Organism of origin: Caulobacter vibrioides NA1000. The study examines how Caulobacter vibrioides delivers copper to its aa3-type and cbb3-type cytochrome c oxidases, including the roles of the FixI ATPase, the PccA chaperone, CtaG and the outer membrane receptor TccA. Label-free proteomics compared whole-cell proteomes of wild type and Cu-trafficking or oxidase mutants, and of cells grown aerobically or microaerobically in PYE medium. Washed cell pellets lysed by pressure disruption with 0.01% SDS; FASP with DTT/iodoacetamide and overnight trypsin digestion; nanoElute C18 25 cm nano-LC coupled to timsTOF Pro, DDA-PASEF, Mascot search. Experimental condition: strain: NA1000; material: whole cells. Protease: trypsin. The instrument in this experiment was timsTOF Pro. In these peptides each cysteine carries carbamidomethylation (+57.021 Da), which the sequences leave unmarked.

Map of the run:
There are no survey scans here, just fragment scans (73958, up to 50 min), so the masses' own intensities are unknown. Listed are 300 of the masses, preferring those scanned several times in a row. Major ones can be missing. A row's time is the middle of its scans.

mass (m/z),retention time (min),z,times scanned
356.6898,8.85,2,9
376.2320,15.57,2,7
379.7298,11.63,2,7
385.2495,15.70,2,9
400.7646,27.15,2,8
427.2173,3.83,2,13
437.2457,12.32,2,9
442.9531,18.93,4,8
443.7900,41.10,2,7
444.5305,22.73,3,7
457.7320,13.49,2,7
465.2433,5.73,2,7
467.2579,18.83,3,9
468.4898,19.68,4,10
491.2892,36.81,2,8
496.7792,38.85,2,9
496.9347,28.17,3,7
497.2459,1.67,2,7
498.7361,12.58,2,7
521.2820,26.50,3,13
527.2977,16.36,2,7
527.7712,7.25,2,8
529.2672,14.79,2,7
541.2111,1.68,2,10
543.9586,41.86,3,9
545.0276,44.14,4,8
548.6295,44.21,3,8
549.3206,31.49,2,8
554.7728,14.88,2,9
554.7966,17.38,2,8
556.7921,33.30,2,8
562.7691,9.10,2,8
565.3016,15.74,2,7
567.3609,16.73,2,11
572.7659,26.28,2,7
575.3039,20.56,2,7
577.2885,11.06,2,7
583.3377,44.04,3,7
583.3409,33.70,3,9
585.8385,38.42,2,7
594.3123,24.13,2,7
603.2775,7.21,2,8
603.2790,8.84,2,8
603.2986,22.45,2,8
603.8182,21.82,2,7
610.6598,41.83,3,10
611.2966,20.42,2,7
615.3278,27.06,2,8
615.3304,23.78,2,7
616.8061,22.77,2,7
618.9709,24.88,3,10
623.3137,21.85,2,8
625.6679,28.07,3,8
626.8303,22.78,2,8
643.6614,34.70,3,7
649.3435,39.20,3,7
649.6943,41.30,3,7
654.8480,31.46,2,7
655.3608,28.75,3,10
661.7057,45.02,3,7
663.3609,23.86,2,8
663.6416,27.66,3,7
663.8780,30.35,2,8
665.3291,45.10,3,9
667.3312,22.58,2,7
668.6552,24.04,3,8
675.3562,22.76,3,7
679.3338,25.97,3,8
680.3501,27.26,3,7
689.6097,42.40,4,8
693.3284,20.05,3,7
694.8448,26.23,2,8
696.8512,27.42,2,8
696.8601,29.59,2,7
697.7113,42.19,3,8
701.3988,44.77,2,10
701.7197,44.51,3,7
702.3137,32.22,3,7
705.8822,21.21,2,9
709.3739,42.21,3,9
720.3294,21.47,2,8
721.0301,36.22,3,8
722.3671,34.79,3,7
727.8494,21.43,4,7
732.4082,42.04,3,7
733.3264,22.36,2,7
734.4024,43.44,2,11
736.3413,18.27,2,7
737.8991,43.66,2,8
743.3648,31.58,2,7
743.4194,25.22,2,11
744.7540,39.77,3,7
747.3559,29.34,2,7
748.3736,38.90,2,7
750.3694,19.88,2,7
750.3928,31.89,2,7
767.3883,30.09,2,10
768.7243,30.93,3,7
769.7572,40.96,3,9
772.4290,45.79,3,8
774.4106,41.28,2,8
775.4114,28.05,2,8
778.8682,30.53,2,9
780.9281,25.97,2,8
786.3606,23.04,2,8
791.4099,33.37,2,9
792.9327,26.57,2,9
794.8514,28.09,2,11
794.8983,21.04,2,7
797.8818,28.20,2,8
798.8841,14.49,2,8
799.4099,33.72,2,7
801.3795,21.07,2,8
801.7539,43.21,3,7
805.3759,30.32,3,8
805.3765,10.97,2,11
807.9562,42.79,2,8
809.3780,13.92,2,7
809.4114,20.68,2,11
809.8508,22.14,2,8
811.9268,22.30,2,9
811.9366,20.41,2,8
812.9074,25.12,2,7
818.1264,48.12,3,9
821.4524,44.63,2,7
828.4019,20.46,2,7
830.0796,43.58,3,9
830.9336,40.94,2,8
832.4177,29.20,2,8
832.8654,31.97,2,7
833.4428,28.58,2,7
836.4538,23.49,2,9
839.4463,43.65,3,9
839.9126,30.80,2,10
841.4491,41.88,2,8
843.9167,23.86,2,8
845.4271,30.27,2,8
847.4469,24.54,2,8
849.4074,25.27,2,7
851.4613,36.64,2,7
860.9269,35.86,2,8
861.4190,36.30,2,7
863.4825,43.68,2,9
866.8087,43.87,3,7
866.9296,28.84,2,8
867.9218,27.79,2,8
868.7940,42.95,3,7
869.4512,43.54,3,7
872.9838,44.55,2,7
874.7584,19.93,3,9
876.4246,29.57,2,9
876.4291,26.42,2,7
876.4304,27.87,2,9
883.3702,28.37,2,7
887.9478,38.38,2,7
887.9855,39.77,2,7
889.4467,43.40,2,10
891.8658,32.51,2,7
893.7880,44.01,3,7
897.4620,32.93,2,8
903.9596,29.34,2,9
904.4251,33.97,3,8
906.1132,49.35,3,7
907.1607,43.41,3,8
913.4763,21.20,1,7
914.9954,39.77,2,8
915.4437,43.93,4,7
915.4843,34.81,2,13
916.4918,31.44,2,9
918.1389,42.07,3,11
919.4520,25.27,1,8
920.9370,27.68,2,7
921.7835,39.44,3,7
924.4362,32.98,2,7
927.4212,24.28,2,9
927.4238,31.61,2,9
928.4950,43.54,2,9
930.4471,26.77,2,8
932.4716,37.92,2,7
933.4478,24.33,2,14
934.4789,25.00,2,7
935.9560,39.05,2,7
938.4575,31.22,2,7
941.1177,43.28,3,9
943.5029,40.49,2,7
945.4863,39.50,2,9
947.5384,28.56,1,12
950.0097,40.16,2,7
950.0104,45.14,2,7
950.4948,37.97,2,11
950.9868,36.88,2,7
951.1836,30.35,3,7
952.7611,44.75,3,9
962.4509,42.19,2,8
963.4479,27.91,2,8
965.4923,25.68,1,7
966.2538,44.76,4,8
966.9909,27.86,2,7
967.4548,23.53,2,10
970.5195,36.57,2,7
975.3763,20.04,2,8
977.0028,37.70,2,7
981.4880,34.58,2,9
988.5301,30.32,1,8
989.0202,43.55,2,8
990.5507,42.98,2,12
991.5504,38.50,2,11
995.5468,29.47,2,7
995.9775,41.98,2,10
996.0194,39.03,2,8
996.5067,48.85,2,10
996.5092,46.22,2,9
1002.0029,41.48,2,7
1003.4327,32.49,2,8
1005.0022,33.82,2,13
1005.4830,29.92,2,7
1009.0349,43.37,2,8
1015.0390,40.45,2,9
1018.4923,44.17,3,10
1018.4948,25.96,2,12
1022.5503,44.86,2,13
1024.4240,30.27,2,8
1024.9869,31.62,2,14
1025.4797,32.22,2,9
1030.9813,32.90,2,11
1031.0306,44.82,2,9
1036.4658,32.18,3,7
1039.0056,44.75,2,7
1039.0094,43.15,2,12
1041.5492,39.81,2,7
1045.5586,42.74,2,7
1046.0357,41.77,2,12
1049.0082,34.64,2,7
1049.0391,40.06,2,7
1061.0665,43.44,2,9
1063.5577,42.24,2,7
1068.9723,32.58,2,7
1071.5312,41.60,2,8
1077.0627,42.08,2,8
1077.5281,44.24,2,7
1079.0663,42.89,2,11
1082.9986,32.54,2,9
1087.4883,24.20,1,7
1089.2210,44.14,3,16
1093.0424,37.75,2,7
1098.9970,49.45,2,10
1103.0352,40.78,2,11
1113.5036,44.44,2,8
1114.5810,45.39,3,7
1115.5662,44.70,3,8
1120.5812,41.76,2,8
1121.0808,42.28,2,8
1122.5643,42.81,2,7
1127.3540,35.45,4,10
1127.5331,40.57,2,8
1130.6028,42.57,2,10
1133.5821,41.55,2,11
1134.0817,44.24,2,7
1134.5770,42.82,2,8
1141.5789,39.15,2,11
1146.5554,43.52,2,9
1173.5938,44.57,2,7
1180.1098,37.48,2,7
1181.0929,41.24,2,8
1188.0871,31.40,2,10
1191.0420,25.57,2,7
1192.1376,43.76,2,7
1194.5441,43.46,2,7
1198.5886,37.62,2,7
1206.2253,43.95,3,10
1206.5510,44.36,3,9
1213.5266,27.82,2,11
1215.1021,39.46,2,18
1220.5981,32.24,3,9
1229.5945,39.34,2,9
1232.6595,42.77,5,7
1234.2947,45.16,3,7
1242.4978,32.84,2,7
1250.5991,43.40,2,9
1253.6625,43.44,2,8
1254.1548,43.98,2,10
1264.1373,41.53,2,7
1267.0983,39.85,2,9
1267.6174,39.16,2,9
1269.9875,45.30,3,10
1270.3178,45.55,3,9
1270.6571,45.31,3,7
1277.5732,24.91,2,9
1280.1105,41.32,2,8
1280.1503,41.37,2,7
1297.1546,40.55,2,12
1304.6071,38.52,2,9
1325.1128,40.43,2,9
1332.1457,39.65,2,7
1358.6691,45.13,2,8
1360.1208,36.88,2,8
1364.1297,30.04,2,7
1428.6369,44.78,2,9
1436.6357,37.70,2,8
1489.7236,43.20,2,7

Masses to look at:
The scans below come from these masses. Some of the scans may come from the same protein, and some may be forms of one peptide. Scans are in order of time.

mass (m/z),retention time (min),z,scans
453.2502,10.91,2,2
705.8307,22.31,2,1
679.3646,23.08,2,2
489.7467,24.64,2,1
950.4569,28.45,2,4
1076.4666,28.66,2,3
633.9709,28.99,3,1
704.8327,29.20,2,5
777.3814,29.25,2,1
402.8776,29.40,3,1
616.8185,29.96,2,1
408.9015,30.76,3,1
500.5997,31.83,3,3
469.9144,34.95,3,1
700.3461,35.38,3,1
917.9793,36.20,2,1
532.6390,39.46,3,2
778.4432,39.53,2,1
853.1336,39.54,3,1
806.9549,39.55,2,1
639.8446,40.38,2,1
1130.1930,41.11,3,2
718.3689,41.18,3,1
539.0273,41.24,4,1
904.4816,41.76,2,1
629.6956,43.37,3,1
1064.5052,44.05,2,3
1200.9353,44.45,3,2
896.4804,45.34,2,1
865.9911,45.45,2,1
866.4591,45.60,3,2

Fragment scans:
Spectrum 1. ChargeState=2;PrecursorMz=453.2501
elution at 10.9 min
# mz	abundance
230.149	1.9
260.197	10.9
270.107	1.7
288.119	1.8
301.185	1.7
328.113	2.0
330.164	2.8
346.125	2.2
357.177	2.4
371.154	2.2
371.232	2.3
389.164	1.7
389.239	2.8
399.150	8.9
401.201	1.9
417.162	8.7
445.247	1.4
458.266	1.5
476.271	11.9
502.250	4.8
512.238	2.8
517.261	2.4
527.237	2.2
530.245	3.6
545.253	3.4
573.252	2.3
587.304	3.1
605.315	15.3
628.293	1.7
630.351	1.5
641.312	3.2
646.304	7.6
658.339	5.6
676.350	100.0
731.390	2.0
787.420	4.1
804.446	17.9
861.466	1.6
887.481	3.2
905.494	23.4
Proposed sequence: TKAESELK 0.99
Source protein: Lon protease (lon, B8GX12)
Identified fragments:
m/z 230.149: b2+
m/z 260.197: y2+
m/z 270.107: internal AES-H2O
m/z 288.119: internal AES
m/z 301.185: b3+
m/z 328.113: internal ESE-H2O
m/z 330.164: y6-NH3++
m/z 346.125: internal ESE
m/z 371.232: y3-H2O+
m/z 389.239: y3+
m/z 417.162: internal AESE
m/z 476.271: y4+
m/z 517.261: b5+
m/z 587.304: y5-H2O+
m/z 605.315: y5+
m/z 628.293: b6-H2O+
m/z 646.304: b6+
m/z 658.339: y6-H2O+
m/z 676.350: y6+
m/z 787.420: y7-NH3+
m/z 804.446: y7+
m/z 905.494: parent+

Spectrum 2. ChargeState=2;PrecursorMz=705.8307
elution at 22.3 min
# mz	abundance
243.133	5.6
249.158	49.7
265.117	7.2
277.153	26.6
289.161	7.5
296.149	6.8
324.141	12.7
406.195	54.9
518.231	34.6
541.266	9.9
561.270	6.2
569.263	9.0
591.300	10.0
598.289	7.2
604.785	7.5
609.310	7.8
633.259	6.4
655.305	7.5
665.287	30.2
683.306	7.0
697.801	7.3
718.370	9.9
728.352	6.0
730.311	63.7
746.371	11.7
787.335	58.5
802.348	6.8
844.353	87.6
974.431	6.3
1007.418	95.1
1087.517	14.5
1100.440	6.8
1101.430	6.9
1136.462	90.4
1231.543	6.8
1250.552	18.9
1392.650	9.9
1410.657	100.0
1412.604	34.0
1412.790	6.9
Proposed sequence: HWIATHPYGGSGQ 0.90
Source protein: Chitooligosaccharide deacetylase (CCNA_02688, A0A0H3CB99)
Identified fragments:
m/z 296.149: a2+
m/z 324.141: b2+
m/z 591.300: b5-H2O+
m/z 609.310: b5+
m/z 665.287: y7+
m/z 728.352: b6-H2O+
m/z 746.371: b6+
m/z 802.348: y8+
m/z 974.431: y10+
m/z 1087.517: y11+
m/z 1410.657: parent+
Apparently also in the isolation window: YIEYGGPDGGDGGR (2+), giving b2+ 277.153, y3+ 289.161, b3+ 406.195, y6+ 518.231, b4+ 569.263, y7+ 633.259, b6+ 683.306, y8+ 730.311, y9+ 787.335, y10+ 844.353, y11+ 1007.418, y12+ 1136.462

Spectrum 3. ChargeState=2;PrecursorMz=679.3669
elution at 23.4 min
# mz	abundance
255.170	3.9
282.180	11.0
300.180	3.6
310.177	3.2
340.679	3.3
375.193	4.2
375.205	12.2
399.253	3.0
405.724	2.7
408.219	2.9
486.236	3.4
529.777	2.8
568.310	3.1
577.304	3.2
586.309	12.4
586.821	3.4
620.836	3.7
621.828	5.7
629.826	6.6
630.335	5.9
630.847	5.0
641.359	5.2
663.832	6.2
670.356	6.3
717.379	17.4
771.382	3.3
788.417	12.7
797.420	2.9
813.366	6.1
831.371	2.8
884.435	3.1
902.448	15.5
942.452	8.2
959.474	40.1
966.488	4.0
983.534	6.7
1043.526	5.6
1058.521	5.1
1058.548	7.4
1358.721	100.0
Proposed sequence: VSLVGNAGREPMK 0.99
Source protein: Quinone oxidoreductase (CCNA_01640, A0A0H3C737)
Identified fragments:
m/z 282.180: b3-H2O+
m/z 375.205: y3+
m/z 399.253: b4+
m/z 486.236: y4-H2O+
m/z 529.777: y10++
m/z 577.304: y11-H2O++
m/z 586.309: y11++
m/z 620.836: y12-H2O++
m/z 629.826: y12++
m/z 641.359: b7+
m/z 670.356: parent-H2O++
m/z 717.379: y6+
m/z 771.382: y7-NH3+
m/z 788.417: y7+
m/z 884.435: y8-H2O+
m/z 902.448: y8+
m/z 942.452: y9-NH3+
m/z 959.474: y9+
m/z 966.488: b10-NH3+
m/z 983.534: b10+
m/z 1058.548: y10+

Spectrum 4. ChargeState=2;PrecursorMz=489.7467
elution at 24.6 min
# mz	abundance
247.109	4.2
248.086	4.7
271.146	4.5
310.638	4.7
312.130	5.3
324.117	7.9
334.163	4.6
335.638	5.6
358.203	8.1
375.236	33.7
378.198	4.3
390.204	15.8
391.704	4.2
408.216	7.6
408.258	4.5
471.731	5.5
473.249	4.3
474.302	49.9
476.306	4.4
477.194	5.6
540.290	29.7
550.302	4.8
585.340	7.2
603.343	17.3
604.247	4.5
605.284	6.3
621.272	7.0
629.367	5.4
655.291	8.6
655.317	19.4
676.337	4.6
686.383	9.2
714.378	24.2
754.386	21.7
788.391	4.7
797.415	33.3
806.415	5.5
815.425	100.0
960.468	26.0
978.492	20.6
Proposed sequence: YET(-18.01)EVSLR 0.75 or YE(-18.01)TEVSLR 0.10
Identified fragments under the best match:
m/z 375.236: y3+
m/z 408.216: y7++
m/z 474.302: y4+
m/z 585.340: y5-H2O+
m/z 603.343: y5+
m/z 686.383: y6+
m/z 797.415: y7-H2O+
m/z 815.425: y7+
m/z 978.492: parent+

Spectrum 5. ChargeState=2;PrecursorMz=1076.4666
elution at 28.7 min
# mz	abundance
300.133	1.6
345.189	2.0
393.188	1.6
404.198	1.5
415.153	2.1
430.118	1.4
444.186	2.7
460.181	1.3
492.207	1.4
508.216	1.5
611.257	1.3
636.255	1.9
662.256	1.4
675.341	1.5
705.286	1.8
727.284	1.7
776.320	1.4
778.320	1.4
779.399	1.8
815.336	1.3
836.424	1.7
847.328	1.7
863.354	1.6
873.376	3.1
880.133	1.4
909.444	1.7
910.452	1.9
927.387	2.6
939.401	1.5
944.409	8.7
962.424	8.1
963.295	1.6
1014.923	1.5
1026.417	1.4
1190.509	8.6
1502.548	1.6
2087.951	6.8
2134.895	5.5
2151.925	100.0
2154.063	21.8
Proposed sequence: FAGDENAASVPDQNDLDAM(+15.99)R 0.90
Source protein: Metalloprotease MmpA (mmpA, Q9A710)
Identified fragments:
m/z 393.188: y3+
m/z 508.216: y4+
m/z 705.286: b7+
m/z 776.320: b8+
m/z 863.354: b9+
m/z 944.409: b10-H2O+
m/z 962.424: b10+
m/z 1190.509: y10+
m/z 2151.925: parent+

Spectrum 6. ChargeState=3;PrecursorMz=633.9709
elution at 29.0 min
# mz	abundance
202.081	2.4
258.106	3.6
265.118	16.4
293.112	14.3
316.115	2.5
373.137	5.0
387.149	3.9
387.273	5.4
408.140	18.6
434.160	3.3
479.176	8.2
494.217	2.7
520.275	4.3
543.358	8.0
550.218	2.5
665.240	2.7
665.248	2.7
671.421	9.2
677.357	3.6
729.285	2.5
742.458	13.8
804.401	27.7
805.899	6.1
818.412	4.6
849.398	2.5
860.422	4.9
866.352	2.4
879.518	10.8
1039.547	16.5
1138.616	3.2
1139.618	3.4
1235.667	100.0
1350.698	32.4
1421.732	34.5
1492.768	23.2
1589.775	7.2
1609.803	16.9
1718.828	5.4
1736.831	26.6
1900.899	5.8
Proposed sequence: YEDAADPVCHAQGVVIR 0.99
Source protein: Quinone oxidoreductase (CCNA_01640, A0A0H3C737)
Identified fragments:
m/z 258.106: internal DAA
m/z 265.118: a2+
m/z 293.112: b2+
m/z 316.115: internal EDA
m/z 373.137: internal DAAD
m/z 387.149: internal EDAA
m/z 387.273: y3+
m/z 408.140: b3+
m/z 479.176: b4+
m/z 494.217: internal PVCH
m/z 520.275: y9++
m/z 543.358: y5+
m/z 550.218: b5+
m/z 665.240: b6+
m/z 671.421: y6+
m/z 742.458: y7+
m/z 804.401: y15++
m/z 860.422: y16-NH3++
m/z 879.518: y8+
m/z 1039.547: y9+
m/z 1138.616: y10+
m/z 1139.618: y10+ 13C
m/z 1235.667: y11+
m/z 1350.698: y12+
m/z 1421.732: y13+
m/z 1492.768: y14+
m/z 1589.775: y15-H2O+
m/z 1718.828: y16-H2O+
m/z 1736.831: y16+

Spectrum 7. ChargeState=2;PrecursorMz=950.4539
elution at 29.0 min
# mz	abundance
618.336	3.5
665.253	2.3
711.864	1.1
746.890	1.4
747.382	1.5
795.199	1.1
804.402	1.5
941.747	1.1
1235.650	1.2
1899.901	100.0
The same neutral mass as scan 6, in a different charge state and at about the same time. The peaks in common include scan 6's b6+, y11+ and y15++.
Proposed sequence: YEDAADPVCHAQGVVIR 0.60
Source protein: Quinone oxidoreductase (CCNA_01640, A0A0H3C737), if the peptide is right
Identified fragments:
m/z 618.336: y11++
m/z 665.253: b6+
m/z 746.890: y14++
m/z 804.402: y15++
m/z 1235.650: y11+
m/z 1899.901: parent+

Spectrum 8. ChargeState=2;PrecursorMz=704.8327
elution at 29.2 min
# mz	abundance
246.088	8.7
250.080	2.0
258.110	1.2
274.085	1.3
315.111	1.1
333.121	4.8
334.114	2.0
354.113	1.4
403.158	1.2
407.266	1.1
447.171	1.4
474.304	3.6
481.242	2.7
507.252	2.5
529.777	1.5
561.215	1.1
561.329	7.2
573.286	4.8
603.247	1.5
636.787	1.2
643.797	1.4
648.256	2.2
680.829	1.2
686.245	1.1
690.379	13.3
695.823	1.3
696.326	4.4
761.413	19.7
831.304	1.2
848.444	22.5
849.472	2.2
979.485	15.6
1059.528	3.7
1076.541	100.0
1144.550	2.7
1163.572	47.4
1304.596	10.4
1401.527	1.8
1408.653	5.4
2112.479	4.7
Proposed sequence: NMSPMSAESTVVR 0.99
Source protein: Lon protease (lon, B8GX12)
Identified fragments:
m/z 246.088: b2+
m/z 315.111: b3-H2O+
m/z 333.121: b3+
m/z 447.171: internal MSPM
m/z 474.304: y4+
m/z 481.242: y9-H2O++
m/z 561.215: b5+
m/z 561.329: y5+
m/z 573.286: y11-H2O++
m/z 603.247: internal PMSAES
m/z 648.256: b6+
m/z 690.379: y6+
m/z 695.823: parent-H2O++
m/z 696.326: parent-NH3++
m/z 761.413: y7+
m/z 831.304: b8-NH3+
m/z 848.444: y8+
m/z 979.485: y9+
m/z 1059.528: y10-NH3+
m/z 1076.541: y10+
m/z 1163.572: y11+
m/z 1408.653: parent+

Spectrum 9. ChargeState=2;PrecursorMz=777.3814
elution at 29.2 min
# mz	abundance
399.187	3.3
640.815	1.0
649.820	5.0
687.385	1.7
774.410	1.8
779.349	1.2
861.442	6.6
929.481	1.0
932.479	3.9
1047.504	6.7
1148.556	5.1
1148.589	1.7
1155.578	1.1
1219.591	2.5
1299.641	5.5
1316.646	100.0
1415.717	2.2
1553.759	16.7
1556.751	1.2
Proposed sequence: PEATPEGAEAGQAGIR 0.60
Source protein: Protein-export protein SecB (secB, B8GW20), if the peptide is right
Identified fragments:
m/z 399.187: b4+
m/z 929.481: y10+
m/z 1155.578: y12+
m/z 1553.759: parent+

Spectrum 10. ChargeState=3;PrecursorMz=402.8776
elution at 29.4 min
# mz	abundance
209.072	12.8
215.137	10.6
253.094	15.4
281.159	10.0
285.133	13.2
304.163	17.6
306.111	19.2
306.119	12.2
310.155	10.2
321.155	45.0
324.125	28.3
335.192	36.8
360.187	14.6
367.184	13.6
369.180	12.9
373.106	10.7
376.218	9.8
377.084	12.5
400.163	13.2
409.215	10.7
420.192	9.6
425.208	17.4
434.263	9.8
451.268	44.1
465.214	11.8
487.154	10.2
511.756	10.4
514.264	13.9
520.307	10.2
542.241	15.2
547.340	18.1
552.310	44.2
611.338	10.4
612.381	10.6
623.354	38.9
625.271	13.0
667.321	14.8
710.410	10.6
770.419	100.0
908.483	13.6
Proposed sequence: IADHFATLYR 0.90
Source protein: Glycosyltransferase 2-like domain-containing protein (B7Z12_09810, A0A258D772)
Identified fragments:
m/z 321.155: y2-NH3+
m/z 400.163: internal DHF
m/z 451.268: y3+
m/z 511.756: y8++
m/z 552.310: y4+
m/z 623.354: y5+
m/z 770.419: y6+

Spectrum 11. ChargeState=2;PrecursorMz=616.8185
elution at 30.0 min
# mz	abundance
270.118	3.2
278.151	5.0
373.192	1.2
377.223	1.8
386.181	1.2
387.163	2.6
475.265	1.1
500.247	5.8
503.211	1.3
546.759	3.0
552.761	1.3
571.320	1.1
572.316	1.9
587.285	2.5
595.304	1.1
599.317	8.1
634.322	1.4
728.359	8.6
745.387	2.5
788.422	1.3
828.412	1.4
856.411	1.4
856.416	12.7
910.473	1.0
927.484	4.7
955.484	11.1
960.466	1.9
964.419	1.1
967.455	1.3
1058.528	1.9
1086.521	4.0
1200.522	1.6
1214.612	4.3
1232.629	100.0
Proposed sequence: RDDLVEQVMK 0.99
Source protein: Quinone oxidoreductase (CCNA_01640, A0A0H3C737)
Identified fragments:
m/z 278.151: y2+
m/z 377.223: y3+
m/z 387.163: b3+
m/z 500.247: b4+
m/z 571.320: a5+
m/z 599.317: b5+
m/z 634.322: y5+
m/z 728.359: b6+
m/z 856.416: b7+
m/z 955.484: b8+
m/z 1058.528: y9-H2O+
m/z 1086.521: b9+
m/z 1232.629: parent+

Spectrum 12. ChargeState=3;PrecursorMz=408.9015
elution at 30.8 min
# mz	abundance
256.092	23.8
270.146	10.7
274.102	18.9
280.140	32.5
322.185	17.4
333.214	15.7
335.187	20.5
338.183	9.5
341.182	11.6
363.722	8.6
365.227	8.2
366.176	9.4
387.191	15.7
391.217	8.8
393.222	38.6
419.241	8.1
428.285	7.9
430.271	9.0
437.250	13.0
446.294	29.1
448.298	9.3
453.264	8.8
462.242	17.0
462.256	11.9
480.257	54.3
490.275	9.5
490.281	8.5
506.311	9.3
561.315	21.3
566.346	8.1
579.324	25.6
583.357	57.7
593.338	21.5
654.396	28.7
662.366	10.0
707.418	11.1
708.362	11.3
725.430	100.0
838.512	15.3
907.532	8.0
Proposed sequence: LADSIAAHLSVK 0.99
Source protein: Lon protease (lon, B8GX12)
Identified fragments:
m/z 256.092: internal ADS-H2O
m/z 274.102: internal ADS
m/z 280.140: internal AAH
m/z 322.185: internal AHL
m/z 333.214: y3+
m/z 338.183: internal HLS
m/z 387.191: b4+
m/z 393.222: internal IAAH
m/z 428.285: y4-H2O+
m/z 437.250: internal HLSV
m/z 446.294: y4+
m/z 583.357: y5+
m/z 654.396: y6+
m/z 707.418: y7-H2O+
m/z 725.430: y7+
m/z 838.512: y8+
m/z 907.532: y9-H2O+

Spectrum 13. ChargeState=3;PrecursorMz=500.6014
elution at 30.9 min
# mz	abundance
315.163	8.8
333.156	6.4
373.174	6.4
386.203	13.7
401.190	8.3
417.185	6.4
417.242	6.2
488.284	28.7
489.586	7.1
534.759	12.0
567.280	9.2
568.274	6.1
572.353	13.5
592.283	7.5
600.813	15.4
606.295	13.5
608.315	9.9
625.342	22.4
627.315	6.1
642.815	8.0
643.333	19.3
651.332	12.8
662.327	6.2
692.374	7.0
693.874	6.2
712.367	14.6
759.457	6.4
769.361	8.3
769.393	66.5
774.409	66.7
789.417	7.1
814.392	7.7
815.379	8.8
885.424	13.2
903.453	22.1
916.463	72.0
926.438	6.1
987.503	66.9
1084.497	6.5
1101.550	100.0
Proposed sequence: VVTVNAFGSHAELR 0.99
Source protein: Quinone oxidoreductase (CCNA_01640, A0A0H3C737)
Identified fragments:
m/z 333.156: internal NAF
m/z 386.203: internal TVNA
m/z 417.242: y3+
m/z 488.284: y4+
m/z 600.813: y11++
m/z 608.315: y5-NH3+
m/z 625.342: y5+
m/z 642.815: y12-NH3++
m/z 651.332: y12++
m/z 712.367: y6+
m/z 769.393: y7+
m/z 916.463: y8+
m/z 987.503: y9+
m/z 1084.497: y10-NH3+
m/z 1101.550: y10+

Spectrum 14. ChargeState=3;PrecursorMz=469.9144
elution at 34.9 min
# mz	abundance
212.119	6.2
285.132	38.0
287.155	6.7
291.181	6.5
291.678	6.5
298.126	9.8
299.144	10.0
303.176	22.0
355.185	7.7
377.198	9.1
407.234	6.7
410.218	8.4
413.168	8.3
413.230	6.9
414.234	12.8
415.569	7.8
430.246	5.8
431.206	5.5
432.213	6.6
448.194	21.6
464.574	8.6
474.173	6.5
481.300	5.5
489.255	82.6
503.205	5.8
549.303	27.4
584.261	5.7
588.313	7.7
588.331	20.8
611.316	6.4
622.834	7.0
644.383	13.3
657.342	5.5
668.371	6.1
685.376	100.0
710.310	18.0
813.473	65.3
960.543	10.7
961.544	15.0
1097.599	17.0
Proposed sequence: YFHFKPVWQR 0.99
Source protein: Metalloprotease MmpA (mmpA, Q9A710)
Identified fragments:
m/z 285.132: internal FH
m/z 303.176: y2+
m/z 407.234: y6++
m/z 413.230: internal HFK
m/z 448.194: b3+
m/z 489.255: y3+
m/z 549.303: y8++
m/z 588.331: y4+
m/z 622.834: y9++
m/z 685.376: y5+
m/z 813.473: y6+
m/z 960.543: y7+
m/z 1097.599: y8+

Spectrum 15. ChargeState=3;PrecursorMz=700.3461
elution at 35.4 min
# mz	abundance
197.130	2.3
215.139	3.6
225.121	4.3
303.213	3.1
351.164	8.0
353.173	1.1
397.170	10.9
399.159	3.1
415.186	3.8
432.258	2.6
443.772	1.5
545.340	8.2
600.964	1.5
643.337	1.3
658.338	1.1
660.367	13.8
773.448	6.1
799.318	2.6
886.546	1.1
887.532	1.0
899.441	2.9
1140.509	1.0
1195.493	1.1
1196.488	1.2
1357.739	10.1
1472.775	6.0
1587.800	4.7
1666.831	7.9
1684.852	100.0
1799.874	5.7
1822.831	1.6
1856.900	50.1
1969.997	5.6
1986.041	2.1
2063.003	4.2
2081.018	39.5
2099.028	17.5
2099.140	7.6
Proposed sequence: ELGDPDDARDELIDLEKR 0.99
Source protein: Lon protease (lon, B8GX12)
Identified fragments:
m/z 215.139: a2+
m/z 225.121: b2-H2O+
m/z 303.213: y2+
m/z 397.170: b4-H2O+
m/z 415.186: b4+
m/z 432.258: y3+
m/z 443.772: y7++
m/z 545.340: y4+
m/z 643.337: y5-NH3+
m/z 660.367: y5+
m/z 773.448: y6+
m/z 886.546: y7+
m/z 1195.493: b11-H2O+
m/z 1196.488: b11-NH3+
m/z 1357.739: y11+
m/z 1472.775: y12+
m/z 1587.800: y13+
m/z 1666.831: y14-H2O+
m/z 1684.852: y14+
m/z 1799.874: y15+
m/z 1856.900: y16+
m/z 1969.997: y17+
m/z 2099.028: parent+

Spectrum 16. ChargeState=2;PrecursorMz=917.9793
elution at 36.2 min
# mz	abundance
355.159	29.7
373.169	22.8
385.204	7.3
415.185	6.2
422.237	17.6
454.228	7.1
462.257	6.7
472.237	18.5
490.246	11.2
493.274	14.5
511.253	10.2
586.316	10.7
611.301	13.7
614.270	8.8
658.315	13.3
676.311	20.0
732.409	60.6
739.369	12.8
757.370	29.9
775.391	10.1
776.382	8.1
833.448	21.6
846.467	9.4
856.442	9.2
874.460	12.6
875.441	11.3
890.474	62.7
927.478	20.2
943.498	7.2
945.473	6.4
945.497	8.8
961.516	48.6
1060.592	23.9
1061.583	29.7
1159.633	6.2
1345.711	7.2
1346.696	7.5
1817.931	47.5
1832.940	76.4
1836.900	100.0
Proposed sequence: TSTTVGEVVAGTPAAAAGFK 0.90
Source protein: Metalloprotease MmpA (mmpA, Q9A710)
Identified fragments:
m/z 373.169: b4-H2O+
m/z 422.237: y4+
m/z 462.257: a5+
m/z 472.237: b5-H2O+
m/z 490.246: b5+
m/z 493.274: y5+
m/z 658.315: b7-H2O+
m/z 676.311: b7+
m/z 732.409: y8+
m/z 757.370: b8-H2O+
m/z 775.391: b8+
m/z 833.448: y9+
m/z 856.442: b9-H2O+
m/z 874.460: b9+
m/z 890.474: y10+
m/z 927.478: b10-H2O+
m/z 943.498: y11-H2O+
m/z 945.497: b10+
m/z 961.516: y11+
m/z 1060.592: y12+
m/z 1159.633: y13+
m/z 1345.711: y15+

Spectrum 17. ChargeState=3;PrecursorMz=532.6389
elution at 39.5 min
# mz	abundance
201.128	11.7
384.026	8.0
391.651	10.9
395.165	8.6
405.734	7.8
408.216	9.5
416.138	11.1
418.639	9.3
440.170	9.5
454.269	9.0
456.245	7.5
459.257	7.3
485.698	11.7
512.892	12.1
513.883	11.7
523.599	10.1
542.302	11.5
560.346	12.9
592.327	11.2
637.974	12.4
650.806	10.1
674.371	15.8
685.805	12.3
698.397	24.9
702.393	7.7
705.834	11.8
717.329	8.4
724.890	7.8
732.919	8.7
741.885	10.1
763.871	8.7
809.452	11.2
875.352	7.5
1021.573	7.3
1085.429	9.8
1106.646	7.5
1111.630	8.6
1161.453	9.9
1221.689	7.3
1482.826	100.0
Proposed sequence: LSNARPGLIDALLDK 0.90
Source protein: UDP-N-acetylglucosamine 1-carboxyvinyltransferase (murA, B8GZB1)
Identified fragments:
m/z 542.302: b5+
m/z 674.371: y6+
m/z 698.397: y13++
m/z 732.919: y14-H2O++
m/z 809.452: b8+
m/z 1221.689: b12+
m/z 1482.826: y14+

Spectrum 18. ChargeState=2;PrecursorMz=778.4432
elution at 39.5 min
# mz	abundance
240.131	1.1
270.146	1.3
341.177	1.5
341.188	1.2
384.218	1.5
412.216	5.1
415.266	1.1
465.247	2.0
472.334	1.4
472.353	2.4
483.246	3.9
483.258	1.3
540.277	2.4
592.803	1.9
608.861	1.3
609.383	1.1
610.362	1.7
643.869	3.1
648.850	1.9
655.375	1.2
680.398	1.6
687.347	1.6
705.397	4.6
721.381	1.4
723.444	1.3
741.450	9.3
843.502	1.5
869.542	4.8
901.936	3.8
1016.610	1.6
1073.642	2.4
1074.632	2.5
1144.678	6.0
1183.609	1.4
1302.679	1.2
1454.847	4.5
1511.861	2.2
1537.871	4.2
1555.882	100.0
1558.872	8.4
Proposed sequence: TPAAAAGFKPGDVILK 0.99
Source protein: Metalloprotease MmpA (mmpA, Q9A710)
Identified fragments:
m/z 270.146: b3+
m/z 341.177: b4+
m/z 412.216: b5+
m/z 465.247: b6-H2O+
m/z 472.353: y4+
m/z 483.258: b6+
m/z 540.277: b7+
m/z 643.869: y13++
m/z 648.850: b14++
m/z 687.347: b8+
m/z 705.397: b15++
m/z 723.444: y7-H2O+
m/z 741.450: y7+
m/z 869.542: y8+
m/z 1016.610: y9+
m/z 1073.642: y10+
m/z 1144.678: y11+
m/z 1183.609: b13+
m/z 1454.847: y15+
m/z 1555.882: parent+

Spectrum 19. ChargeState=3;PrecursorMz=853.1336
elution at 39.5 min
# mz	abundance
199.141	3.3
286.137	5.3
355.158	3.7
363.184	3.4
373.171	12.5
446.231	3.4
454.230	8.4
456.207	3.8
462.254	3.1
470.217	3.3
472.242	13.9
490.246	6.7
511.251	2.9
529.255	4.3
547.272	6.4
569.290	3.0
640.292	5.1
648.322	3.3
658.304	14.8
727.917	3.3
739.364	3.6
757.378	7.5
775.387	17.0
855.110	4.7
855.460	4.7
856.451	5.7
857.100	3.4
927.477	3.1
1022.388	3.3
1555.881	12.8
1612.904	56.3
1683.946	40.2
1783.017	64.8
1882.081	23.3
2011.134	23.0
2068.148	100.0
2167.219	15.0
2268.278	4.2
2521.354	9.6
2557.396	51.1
Relative to scan 16, the neutral mass is about 722.43 Da heavier. The peaks in common include that scan's b5+ and b8+. Shifted by that mass: that scan's y9+ to 1555.881 (y16+ here), y10+ to 1612.904 (y17+ here), y11+ to 1683.946 (y18+ here), y12+ to 1783.017 (y19+ here), y13+ to 1882.081 (y20+ here).
Proposed sequence: TSTTVGEVVAGTPAAAAGFKPGDVILK 0.90
Source protein: Metalloprotease MmpA (mmpA, Q9A710)
Identified fragments:
m/z 373.171: b4-H2O+
m/z 462.254: a5+
m/z 472.242: b5-H2O+
m/z 490.246: b5+
m/z 529.255: b6-H2O+
m/z 547.272: b6+
m/z 658.304: b7-H2O+
m/z 727.917: y15++
m/z 757.378: b8-H2O+
m/z 775.387: b8+
m/z 856.451: b9-H2O+
m/z 927.477: b10-H2O+
m/z 1555.881: y16+
m/z 1612.904: y17+
m/z 1683.946: y18+
m/z 1783.017: y19+
m/z 1882.081: y20+
m/z 2011.134: y21+
m/z 2068.148: y22+
m/z 2167.219: y23+
m/z 2268.278: y24+
m/z 2557.396: parent+

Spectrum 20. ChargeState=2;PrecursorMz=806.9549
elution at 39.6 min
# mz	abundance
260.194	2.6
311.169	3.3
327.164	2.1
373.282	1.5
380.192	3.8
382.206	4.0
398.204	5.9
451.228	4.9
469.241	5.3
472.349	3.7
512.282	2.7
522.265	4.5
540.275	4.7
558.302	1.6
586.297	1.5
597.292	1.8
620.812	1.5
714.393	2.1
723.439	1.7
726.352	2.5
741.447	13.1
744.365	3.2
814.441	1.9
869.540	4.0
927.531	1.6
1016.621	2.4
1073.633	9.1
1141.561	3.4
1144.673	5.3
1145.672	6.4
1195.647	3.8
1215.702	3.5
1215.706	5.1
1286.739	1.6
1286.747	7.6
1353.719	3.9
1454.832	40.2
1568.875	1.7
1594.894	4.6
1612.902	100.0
Against scan 18, this peptide measures about 57.02 Da heavier. The peaks in common include that scan's y4+, y7+, y8+, y9+, y10+, y11+ and y15+. Moved by the same mass: that scan's b3+ to 327.164 (b4+ here), b4+ to 398.204 (b5+ here), b5+ to 469.241 (b6+ here), b6+ to 540.275 (b7+ here), b7+ to 597.292 (b8+ here).
Proposed sequence: GTPAAAAGFKPGDVILK 0.99
Source protein: Metalloprotease MmpA (mmpA, Q9A710)
Identified fragments:
m/z 260.194: y2+
m/z 311.169: internal PAAA
m/z 327.164: b4+
m/z 373.282: y3+
m/z 380.192: b5-H2O+
m/z 382.206: internal PAAAA
m/z 398.204: b5+
m/z 451.228: b6-H2O+
m/z 469.241: b6+
m/z 472.349: y4+
m/z 512.282: a7+
m/z 522.265: b7-H2O+
m/z 540.275: b7+
m/z 597.292: b8+
m/z 620.812: b14++
m/z 723.439: y7-H2O+
m/z 726.352: b9-H2O+
m/z 741.447: y7+
m/z 744.365: b9+
m/z 869.540: y8+
m/z 1016.621: y9+
m/z 1073.633: y10+
m/z 1141.561: b13+
m/z 1144.673: y11+
m/z 1145.672: y11+ 13C
m/z 1215.706: y12+
m/z 1286.747: y13+
m/z 1353.719: b15+
m/z 1454.832: y15+
m/z 1612.902: parent+

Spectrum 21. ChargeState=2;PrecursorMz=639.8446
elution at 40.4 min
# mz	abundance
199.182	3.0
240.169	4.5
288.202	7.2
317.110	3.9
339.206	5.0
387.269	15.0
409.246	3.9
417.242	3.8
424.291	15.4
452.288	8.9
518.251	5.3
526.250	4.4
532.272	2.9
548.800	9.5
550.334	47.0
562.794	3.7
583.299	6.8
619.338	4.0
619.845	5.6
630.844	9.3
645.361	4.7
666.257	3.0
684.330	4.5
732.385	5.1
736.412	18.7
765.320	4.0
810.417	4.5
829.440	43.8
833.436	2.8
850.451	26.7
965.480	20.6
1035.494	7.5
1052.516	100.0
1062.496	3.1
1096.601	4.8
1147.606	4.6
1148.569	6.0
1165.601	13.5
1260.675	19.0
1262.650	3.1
Proposed sequence: LLSDNWYVLR 0.99
Source protein: GDP-mannose pyrophosphatase (CCNA_03645, A0A0H3CFI3)
Identified fragments:
m/z 199.182: a2+
m/z 288.202: y2+
m/z 317.110: internal SDN
m/z 387.269: y3+
m/z 518.251: y8-NH3++
m/z 526.250: b5-NH3+
m/z 550.334: y4+
m/z 583.299: y9++
m/z 630.844: parent-H2O++
m/z 736.412: y5+
m/z 833.436: y6-NH3+
m/z 850.451: y6+
m/z 965.480: y7+
m/z 1035.494: y8-NH3+
m/z 1052.516: y8+
m/z 1148.569: y9-NH3+
m/z 1165.601: y9+

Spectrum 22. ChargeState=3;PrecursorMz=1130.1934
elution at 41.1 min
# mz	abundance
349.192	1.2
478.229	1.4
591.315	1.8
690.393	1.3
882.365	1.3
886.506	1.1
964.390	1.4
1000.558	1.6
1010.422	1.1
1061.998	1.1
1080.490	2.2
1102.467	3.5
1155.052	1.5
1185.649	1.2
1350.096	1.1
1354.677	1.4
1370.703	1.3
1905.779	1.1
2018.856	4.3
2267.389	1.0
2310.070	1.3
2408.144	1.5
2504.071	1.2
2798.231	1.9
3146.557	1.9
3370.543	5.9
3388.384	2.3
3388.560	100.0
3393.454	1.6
Proposed sequence: QDGSEHEVVVWCSNDYLGQGQNPVVLEAMK 0.90
Source protein: 5-aminolevulinate synthase (CCNA_01417, A0A0H3C6H4)
Identified fragments:
m/z 349.192: y3+
m/z 478.229: y4+
m/z 591.315: y5+
m/z 690.393: y6+
m/z 882.365: b8+
m/z 886.506: y8+
m/z 964.390: b9-NH3+
m/z 1000.558: y9+
m/z 1061.998: y19++
m/z 1080.490: b10+
m/z 1102.467: b19++
m/z 1155.052: y20++
m/z 1185.649: y11+
m/z 1350.096: b24++
m/z 1370.703: y13+
m/z 1905.779: b16+
m/z 2018.856: b17+
m/z 2408.144: y21+
m/z 2798.231: b25+
m/z 3388.560: parent+

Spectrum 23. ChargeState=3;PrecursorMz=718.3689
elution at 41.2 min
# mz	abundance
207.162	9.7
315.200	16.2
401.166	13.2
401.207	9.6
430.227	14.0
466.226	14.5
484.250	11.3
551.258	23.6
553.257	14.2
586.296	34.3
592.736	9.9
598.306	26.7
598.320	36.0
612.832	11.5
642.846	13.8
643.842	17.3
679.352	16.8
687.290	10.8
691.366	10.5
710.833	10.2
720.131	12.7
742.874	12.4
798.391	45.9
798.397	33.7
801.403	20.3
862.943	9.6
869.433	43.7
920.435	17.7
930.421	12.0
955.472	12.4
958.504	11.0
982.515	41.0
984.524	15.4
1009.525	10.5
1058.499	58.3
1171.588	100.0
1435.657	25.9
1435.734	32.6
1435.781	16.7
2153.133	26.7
Proposed sequence: HNDLAHLEQLLAEAPADAPK 0.99
Source protein: 5-aminolevulinate synthase (CCNA_01417, A0A0H3C6H4)
Identified fragments:
m/z 315.200: y3+
m/z 401.207: b7++
m/z 430.227: y4+
m/z 551.258: b5+
m/z 586.296: b10++
m/z 598.320: y6+
m/z 642.846: b11++
m/z 742.874: b13++
m/z 798.397: y8+
m/z 801.403: b7+
m/z 869.433: y9+
m/z 955.472: b18++
m/z 982.515: y10+
m/z 1058.499: b9+
m/z 1171.588: b10+

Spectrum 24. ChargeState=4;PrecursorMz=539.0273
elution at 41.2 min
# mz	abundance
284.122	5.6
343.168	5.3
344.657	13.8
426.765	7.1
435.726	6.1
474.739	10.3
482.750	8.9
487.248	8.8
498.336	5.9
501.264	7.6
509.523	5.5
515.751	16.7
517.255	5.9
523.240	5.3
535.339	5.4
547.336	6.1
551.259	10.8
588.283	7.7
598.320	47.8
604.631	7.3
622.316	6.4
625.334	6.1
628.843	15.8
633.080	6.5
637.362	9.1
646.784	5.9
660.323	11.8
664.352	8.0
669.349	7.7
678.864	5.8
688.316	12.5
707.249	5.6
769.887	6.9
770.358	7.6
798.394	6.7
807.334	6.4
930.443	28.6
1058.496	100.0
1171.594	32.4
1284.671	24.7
The same neutral mass as scan 23, in a different charge state and at about the same time. Recurring here: that scan's b5+, b9+, b10+, y6+ and y8+.
Proposed sequence: HNDLAHLEQLLAEAPADAPK 0.99
Source protein: 5-aminolevulinate synthase (CCNA_01417, A0A0H3C6H4)
Identified fragments:
m/z 284.122: internal PAD
m/z 344.657: b6++
m/z 482.750: y10-H2O++
m/z 501.264: y5+
m/z 551.259: b5+
m/z 598.320: y6+
m/z 660.323: a6+
m/z 669.349: y7+
m/z 688.316: b6+
m/z 769.887: b14-NH3++
m/z 798.394: y8+
m/z 930.443: b8+
m/z 1058.496: b9+
m/z 1171.594: b10+
m/z 1284.671: b11+

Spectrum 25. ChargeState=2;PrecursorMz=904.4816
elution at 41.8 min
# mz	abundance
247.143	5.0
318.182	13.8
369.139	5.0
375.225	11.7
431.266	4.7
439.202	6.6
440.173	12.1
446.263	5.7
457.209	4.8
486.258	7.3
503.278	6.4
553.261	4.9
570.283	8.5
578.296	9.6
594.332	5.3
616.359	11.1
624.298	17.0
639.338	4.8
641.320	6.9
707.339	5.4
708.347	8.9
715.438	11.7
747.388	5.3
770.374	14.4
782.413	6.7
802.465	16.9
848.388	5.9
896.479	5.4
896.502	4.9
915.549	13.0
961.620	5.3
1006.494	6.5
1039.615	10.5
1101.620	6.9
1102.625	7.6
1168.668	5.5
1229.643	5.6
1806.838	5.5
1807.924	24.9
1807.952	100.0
Proposed sequence: VFALM(+15.99)EGEISVLQVEK 0.99
Source protein: Lon protease (lon, B8GX12)
Identified fragments:
m/z 247.143: b2+
m/z 318.182: b3+
m/z 375.225: y3+
m/z 431.266: b4+
m/z 486.258: y4-NH3+
m/z 503.278: y4+
m/z 578.296: b5+
m/z 616.359: y5+
m/z 707.339: b6+
m/z 715.438: y6+
m/z 802.465: y7+
m/z 915.549: y8+
m/z 1006.494: b9+
m/z 1101.620: y10+
m/z 1102.625: y10+ 13C
m/z 1807.952: parent+
Apparently also in the isolation window: QAADALAEPVGQIVEAVK (2+), giving y4+ 446.263, b6+ 570.283, b7+ 641.320, y10+ 1039.615

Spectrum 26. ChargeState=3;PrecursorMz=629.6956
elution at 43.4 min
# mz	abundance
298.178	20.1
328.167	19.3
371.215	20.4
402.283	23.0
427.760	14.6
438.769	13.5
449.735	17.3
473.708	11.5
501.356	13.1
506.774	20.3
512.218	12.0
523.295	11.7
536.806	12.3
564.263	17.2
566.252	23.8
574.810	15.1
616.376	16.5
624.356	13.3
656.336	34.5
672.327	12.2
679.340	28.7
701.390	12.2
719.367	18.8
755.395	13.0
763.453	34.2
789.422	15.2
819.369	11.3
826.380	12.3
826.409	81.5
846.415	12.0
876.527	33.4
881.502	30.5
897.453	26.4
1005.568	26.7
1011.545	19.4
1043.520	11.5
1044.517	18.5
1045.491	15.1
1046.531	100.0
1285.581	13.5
Proposed sequence: IGDKQNLLEIFDVVKR 0.90
Source protein: Lon protease (lon, B8GX12)
Identified fragments:
m/z 402.283: y3+
m/z 438.769: y7++
m/z 501.356: y4+
m/z 616.376: y5+
m/z 656.336: b6+
m/z 763.453: y6+
m/z 876.527: y7+
m/z 1005.568: y8+
m/z 1011.545: b9+

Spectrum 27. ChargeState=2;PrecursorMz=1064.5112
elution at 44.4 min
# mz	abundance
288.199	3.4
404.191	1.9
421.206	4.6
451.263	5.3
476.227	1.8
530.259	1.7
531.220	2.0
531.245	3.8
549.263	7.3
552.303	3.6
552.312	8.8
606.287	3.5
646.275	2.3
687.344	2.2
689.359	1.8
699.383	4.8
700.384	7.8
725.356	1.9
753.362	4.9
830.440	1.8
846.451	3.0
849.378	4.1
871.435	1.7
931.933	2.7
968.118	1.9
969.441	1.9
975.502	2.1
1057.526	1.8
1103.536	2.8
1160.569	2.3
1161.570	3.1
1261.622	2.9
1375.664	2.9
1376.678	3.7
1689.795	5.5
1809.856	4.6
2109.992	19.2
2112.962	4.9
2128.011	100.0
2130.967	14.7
Proposed sequence: FTATQGFNTGEQFFTYLR 0.99
Source protein: Chitooligosaccharide deacetylase (CCNA_02688, A0A0H3CB99)
Identified fragments:
m/z 288.199: y2+
m/z 421.206: b4+
m/z 451.263: y3+
m/z 549.263: b5+
m/z 552.312: y4+
m/z 606.287: b6+
m/z 699.383: y5+
m/z 725.356: a7+
m/z 753.362: b7+
m/z 846.451: y6+
m/z 849.378: b8-H2O+
m/z 931.933: y16-NH3++
m/z 1103.536: y8+
m/z 1160.569: y9+
m/z 1161.570: y9+ 13C
m/z 1261.622: y10+
m/z 1375.664: y11+
m/z 1376.678: y11+ 13C
m/z 1689.795: y14-H2O+
m/z 2128.011: parent+

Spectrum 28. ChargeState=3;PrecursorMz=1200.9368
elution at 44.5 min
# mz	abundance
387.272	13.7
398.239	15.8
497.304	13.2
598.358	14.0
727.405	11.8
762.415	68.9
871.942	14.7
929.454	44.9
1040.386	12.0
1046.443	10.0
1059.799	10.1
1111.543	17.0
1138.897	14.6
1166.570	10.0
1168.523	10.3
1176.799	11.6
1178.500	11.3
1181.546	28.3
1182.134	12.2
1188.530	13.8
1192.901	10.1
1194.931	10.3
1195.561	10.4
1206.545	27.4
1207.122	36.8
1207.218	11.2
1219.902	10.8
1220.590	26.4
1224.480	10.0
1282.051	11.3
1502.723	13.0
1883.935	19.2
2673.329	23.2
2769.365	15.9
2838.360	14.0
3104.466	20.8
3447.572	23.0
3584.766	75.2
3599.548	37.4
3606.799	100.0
Proposed sequence: LGVQVTESDGSDGQQTLLHAPEITSGFAPYDLVR 0.60
Source protein: UDP-N-acetylglucosamine 1-carboxyvinyltransferase (murA, B8GZB1), if the peptide is right
Identified fragments:
m/z 387.272: y3+
m/z 398.239: b4+
m/z 497.304: b5+
m/z 598.358: b6+
m/z 727.405: b7+
m/z 762.415: y6+
m/z 929.454: b9+
m/z 1188.530: b12+
m/z 1194.931: parent-H2O+++
m/z 1207.122: y22++
m/z 2769.365: y26-H2O+
m/z 3104.466: y29+

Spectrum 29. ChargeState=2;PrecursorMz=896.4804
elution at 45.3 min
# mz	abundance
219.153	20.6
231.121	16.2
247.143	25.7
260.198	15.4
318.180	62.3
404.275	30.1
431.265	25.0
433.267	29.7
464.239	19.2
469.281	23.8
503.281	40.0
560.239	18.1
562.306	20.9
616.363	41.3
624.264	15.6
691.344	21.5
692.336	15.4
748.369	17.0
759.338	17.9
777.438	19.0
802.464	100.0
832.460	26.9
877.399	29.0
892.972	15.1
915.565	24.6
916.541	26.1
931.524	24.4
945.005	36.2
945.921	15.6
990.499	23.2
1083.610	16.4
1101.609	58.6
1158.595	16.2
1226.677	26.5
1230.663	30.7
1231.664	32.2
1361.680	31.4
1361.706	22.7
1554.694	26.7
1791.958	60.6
Against scan 25, this peptide measures about 16.00 Da lighter. Recurring here: that scan's b2+, b3+, b4+, y4+, y5+, y7+, y8+ and y10+. Shifted by that mass: that scan's b5+ to 562.306, b6+ to 691.344, b9+ to 990.499.
Proposed sequence: VFALMEGEISVLQVEK 0.99
Source protein: Lon protease (lon, B8GX12)
Identified fragments:
m/z 219.153: a2+
m/z 247.143: b2+
m/z 318.180: b3+
m/z 431.265: b4+
m/z 503.281: y4+
m/z 562.306: b5+
m/z 616.363: y5+
m/z 691.344: b6+
m/z 748.369: b7+
m/z 802.464: y7+
m/z 877.399: b8+
m/z 915.565: y8+
m/z 990.499: b9+
m/z 1083.610: y10-H2O+
m/z 1101.609: y10+
m/z 1158.595: b11-H2O+
m/z 1230.663: y11+
m/z 1231.664: y11+ 13C
m/z 1361.706: y12+
m/z 1791.958: parent+

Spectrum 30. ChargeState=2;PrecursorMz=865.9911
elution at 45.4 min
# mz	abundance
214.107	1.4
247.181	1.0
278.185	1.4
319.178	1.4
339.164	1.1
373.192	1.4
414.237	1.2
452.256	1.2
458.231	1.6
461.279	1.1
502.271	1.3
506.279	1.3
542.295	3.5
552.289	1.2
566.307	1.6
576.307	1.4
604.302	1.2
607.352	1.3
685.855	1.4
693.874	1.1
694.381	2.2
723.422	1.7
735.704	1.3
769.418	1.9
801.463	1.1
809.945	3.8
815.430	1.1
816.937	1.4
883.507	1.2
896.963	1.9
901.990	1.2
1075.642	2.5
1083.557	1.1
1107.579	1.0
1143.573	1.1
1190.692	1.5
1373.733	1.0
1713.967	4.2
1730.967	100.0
Proposed sequence: IGDKQNLLEIFDVVK 0.90
Source protein: Lon protease (lon, B8GX12)
Identified fragments:
m/z 414.237: b4+
m/z 506.279: b9++
m/z 542.295: b5+
m/z 607.352: y5+
m/z 693.874: b12++
m/z 723.422: y12++
m/z 769.418: b7+
m/z 1075.642: y9+
m/z 1730.967: parent+

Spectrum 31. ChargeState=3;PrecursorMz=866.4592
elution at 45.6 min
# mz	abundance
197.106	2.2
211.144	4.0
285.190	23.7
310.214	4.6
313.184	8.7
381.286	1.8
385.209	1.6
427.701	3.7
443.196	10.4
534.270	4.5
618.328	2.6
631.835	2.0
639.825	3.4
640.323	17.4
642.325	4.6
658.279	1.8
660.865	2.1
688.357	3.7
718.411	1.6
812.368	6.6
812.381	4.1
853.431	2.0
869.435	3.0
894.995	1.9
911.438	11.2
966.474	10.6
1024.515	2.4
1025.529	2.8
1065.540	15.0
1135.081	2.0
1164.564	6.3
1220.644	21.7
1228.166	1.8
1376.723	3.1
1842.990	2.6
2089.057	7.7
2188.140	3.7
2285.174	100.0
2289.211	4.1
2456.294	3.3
Proposed sequence: AAGLPVMDSVSHIVPVLVGDPVHCK 0.90
Source protein: 5-aminolevulinate synthase (CCNA_01417, A0A0H3C6H4)
Identified fragments:
m/z 211.144: internal LP
m/z 285.190: a4+
m/z 310.214: internal LPV
m/z 313.184: b4+
m/z 385.209: internal LVGD
m/z 443.196: internal PVMD
m/z 639.825: b13++
m/z 640.323: y5+
m/z 812.368: y7+
m/z 911.438: y8+
m/z 1024.515: y9+
m/z 1220.644: y11+
m/z 1228.166: y23++
m/z 1842.990: b19+
m/z 2089.057: y19+
m/z 2188.140: y20+
m/z 2285.174: y21+

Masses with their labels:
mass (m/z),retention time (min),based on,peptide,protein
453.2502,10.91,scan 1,TKAESELK,lon
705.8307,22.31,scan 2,HWIATHPYGGSGQ,Chitooligosaccharide deacetylase (A0A0H3CB99)
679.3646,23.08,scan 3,VSLVGNAGREPMK,Quinone oxidoreductase (A0A0H3C737)
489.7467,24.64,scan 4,YET(-18.01)EVSLR (site uncertain),-
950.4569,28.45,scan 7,YEDAADPVCHAQGVVIR (uncertain),"Quinone oxidoreductase (A0A0H3C737), if the peptide is right"
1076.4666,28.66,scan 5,FAGDENAASVPDQNDLDAM(+15.99)R,mmpA
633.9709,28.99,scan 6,YEDAADPVCHAQGVVIR,Quinone oxidoreductase (A0A0H3C737)
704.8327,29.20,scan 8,NMSPMSAESTVVR,lon
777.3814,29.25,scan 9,PEATPEGAEAGQAGIR (uncertain),"secB, if the peptide is right"
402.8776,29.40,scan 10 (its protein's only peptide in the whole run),IADHFATLYR,Glycosyltransferase 2-like domain-containing protein (A0A258D772) (rests on one peptide)
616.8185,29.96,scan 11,RDDLVEQVMK,Quinone oxidoreductase (A0A0H3C737)
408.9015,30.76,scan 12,LADSIAAHLSVK,lon
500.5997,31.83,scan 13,VVTVNAFGSHAELR,Quinone oxidoreductase (A0A0H3C737)
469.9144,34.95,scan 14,YFHFKPVWQR,mmpA
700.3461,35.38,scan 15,ELGDPDDARDELIDLEKR,lon
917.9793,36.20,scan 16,TSTTVGEVVAGTPAAAAGFK,mmpA
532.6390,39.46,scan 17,LSNARPGLIDALLDK,murA
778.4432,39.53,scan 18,TPAAAAGFKPGDVILK,mmpA
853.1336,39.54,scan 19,TSTTVGEVVAGTPAAAAGFKPGDVILK,mmpA
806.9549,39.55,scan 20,GTPAAAAGFKPGDVILK,mmpA
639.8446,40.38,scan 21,LLSDNWYVLR,GDP-mannose pyrophosphatase (A0A0H3CFI3)
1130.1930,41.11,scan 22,QDGSEHEVVVWCSNDYLGQGQNPVVLEAMK,5-aminolevulinate synthase (A0A0H3C6H4)
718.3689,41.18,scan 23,HNDLAHLEQLLAEAPADAPK,5-aminolevulinate synthase (A0A0H3C6H4)
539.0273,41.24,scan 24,HNDLAHLEQLLAEAPADAPK,5-aminolevulinate synthase (A0A0H3C6H4)
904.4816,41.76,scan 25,VFALM(+15.99)EGEISVLQVEK,lon
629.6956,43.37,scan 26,IGDKQNLLEIFDVVKR,lon
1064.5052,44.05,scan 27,FTATQGFNTGEQFFTYLR,Chitooligosaccharide deacetylase (A0A0H3CB99)
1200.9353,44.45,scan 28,LGVQVTESDGSDGQQTLLHAPEITSGFAPYDLVR (uncertain),"murA, if the peptide is right"
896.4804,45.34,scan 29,VFALMEGEISVLQVEK,lon
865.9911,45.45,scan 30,IGDKQNLLEIFDVVK,lon
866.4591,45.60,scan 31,AAGLPVMDSVSHIVPVLVGDPVHCK,5-aminolevulinate synthase (A0A0H3C6H4)

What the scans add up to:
- Scans 1, 8, 12, 15, 25, 26, 29 and 30: 7 peptides of Lon protease (lon, B8GX12). These scans cover residues 161-188, 192-207, 236-253, 265-272 and 276-288 of its 799 residues.
- Scans 2 and 27: 2 peptides of Chitooligosaccharide deacetylase (CCNA_02688, A0A0H3CB99). These scans cover residues 216-233 and 292-304 of its 304 residues.
- Scans 3, 6, 11 and 13: 4 peptides of Quinone oxidoreductase (CCNA_01640, A0A0H3C737). These scans cover residues 17-33, 83-96, 191-200 and 232-244 of its 320 residues. Scan 7 may belong here too.
- Scans 5, 14, 16, 18, 19 and 20: 6 peptides of Metalloprotease MmpA (mmpA, Q9A710). These scans cover residues 72-91, 106-115 and 146-172 of its 398 residues.
- Scans 22, 23, 24 and 31: 3 peptides of 5-aminolevulinate synthase (CCNA_01417, A0A0H3C6H4). These scans cover residues 41-70, 161-180 and 318-342 of its 408 residues.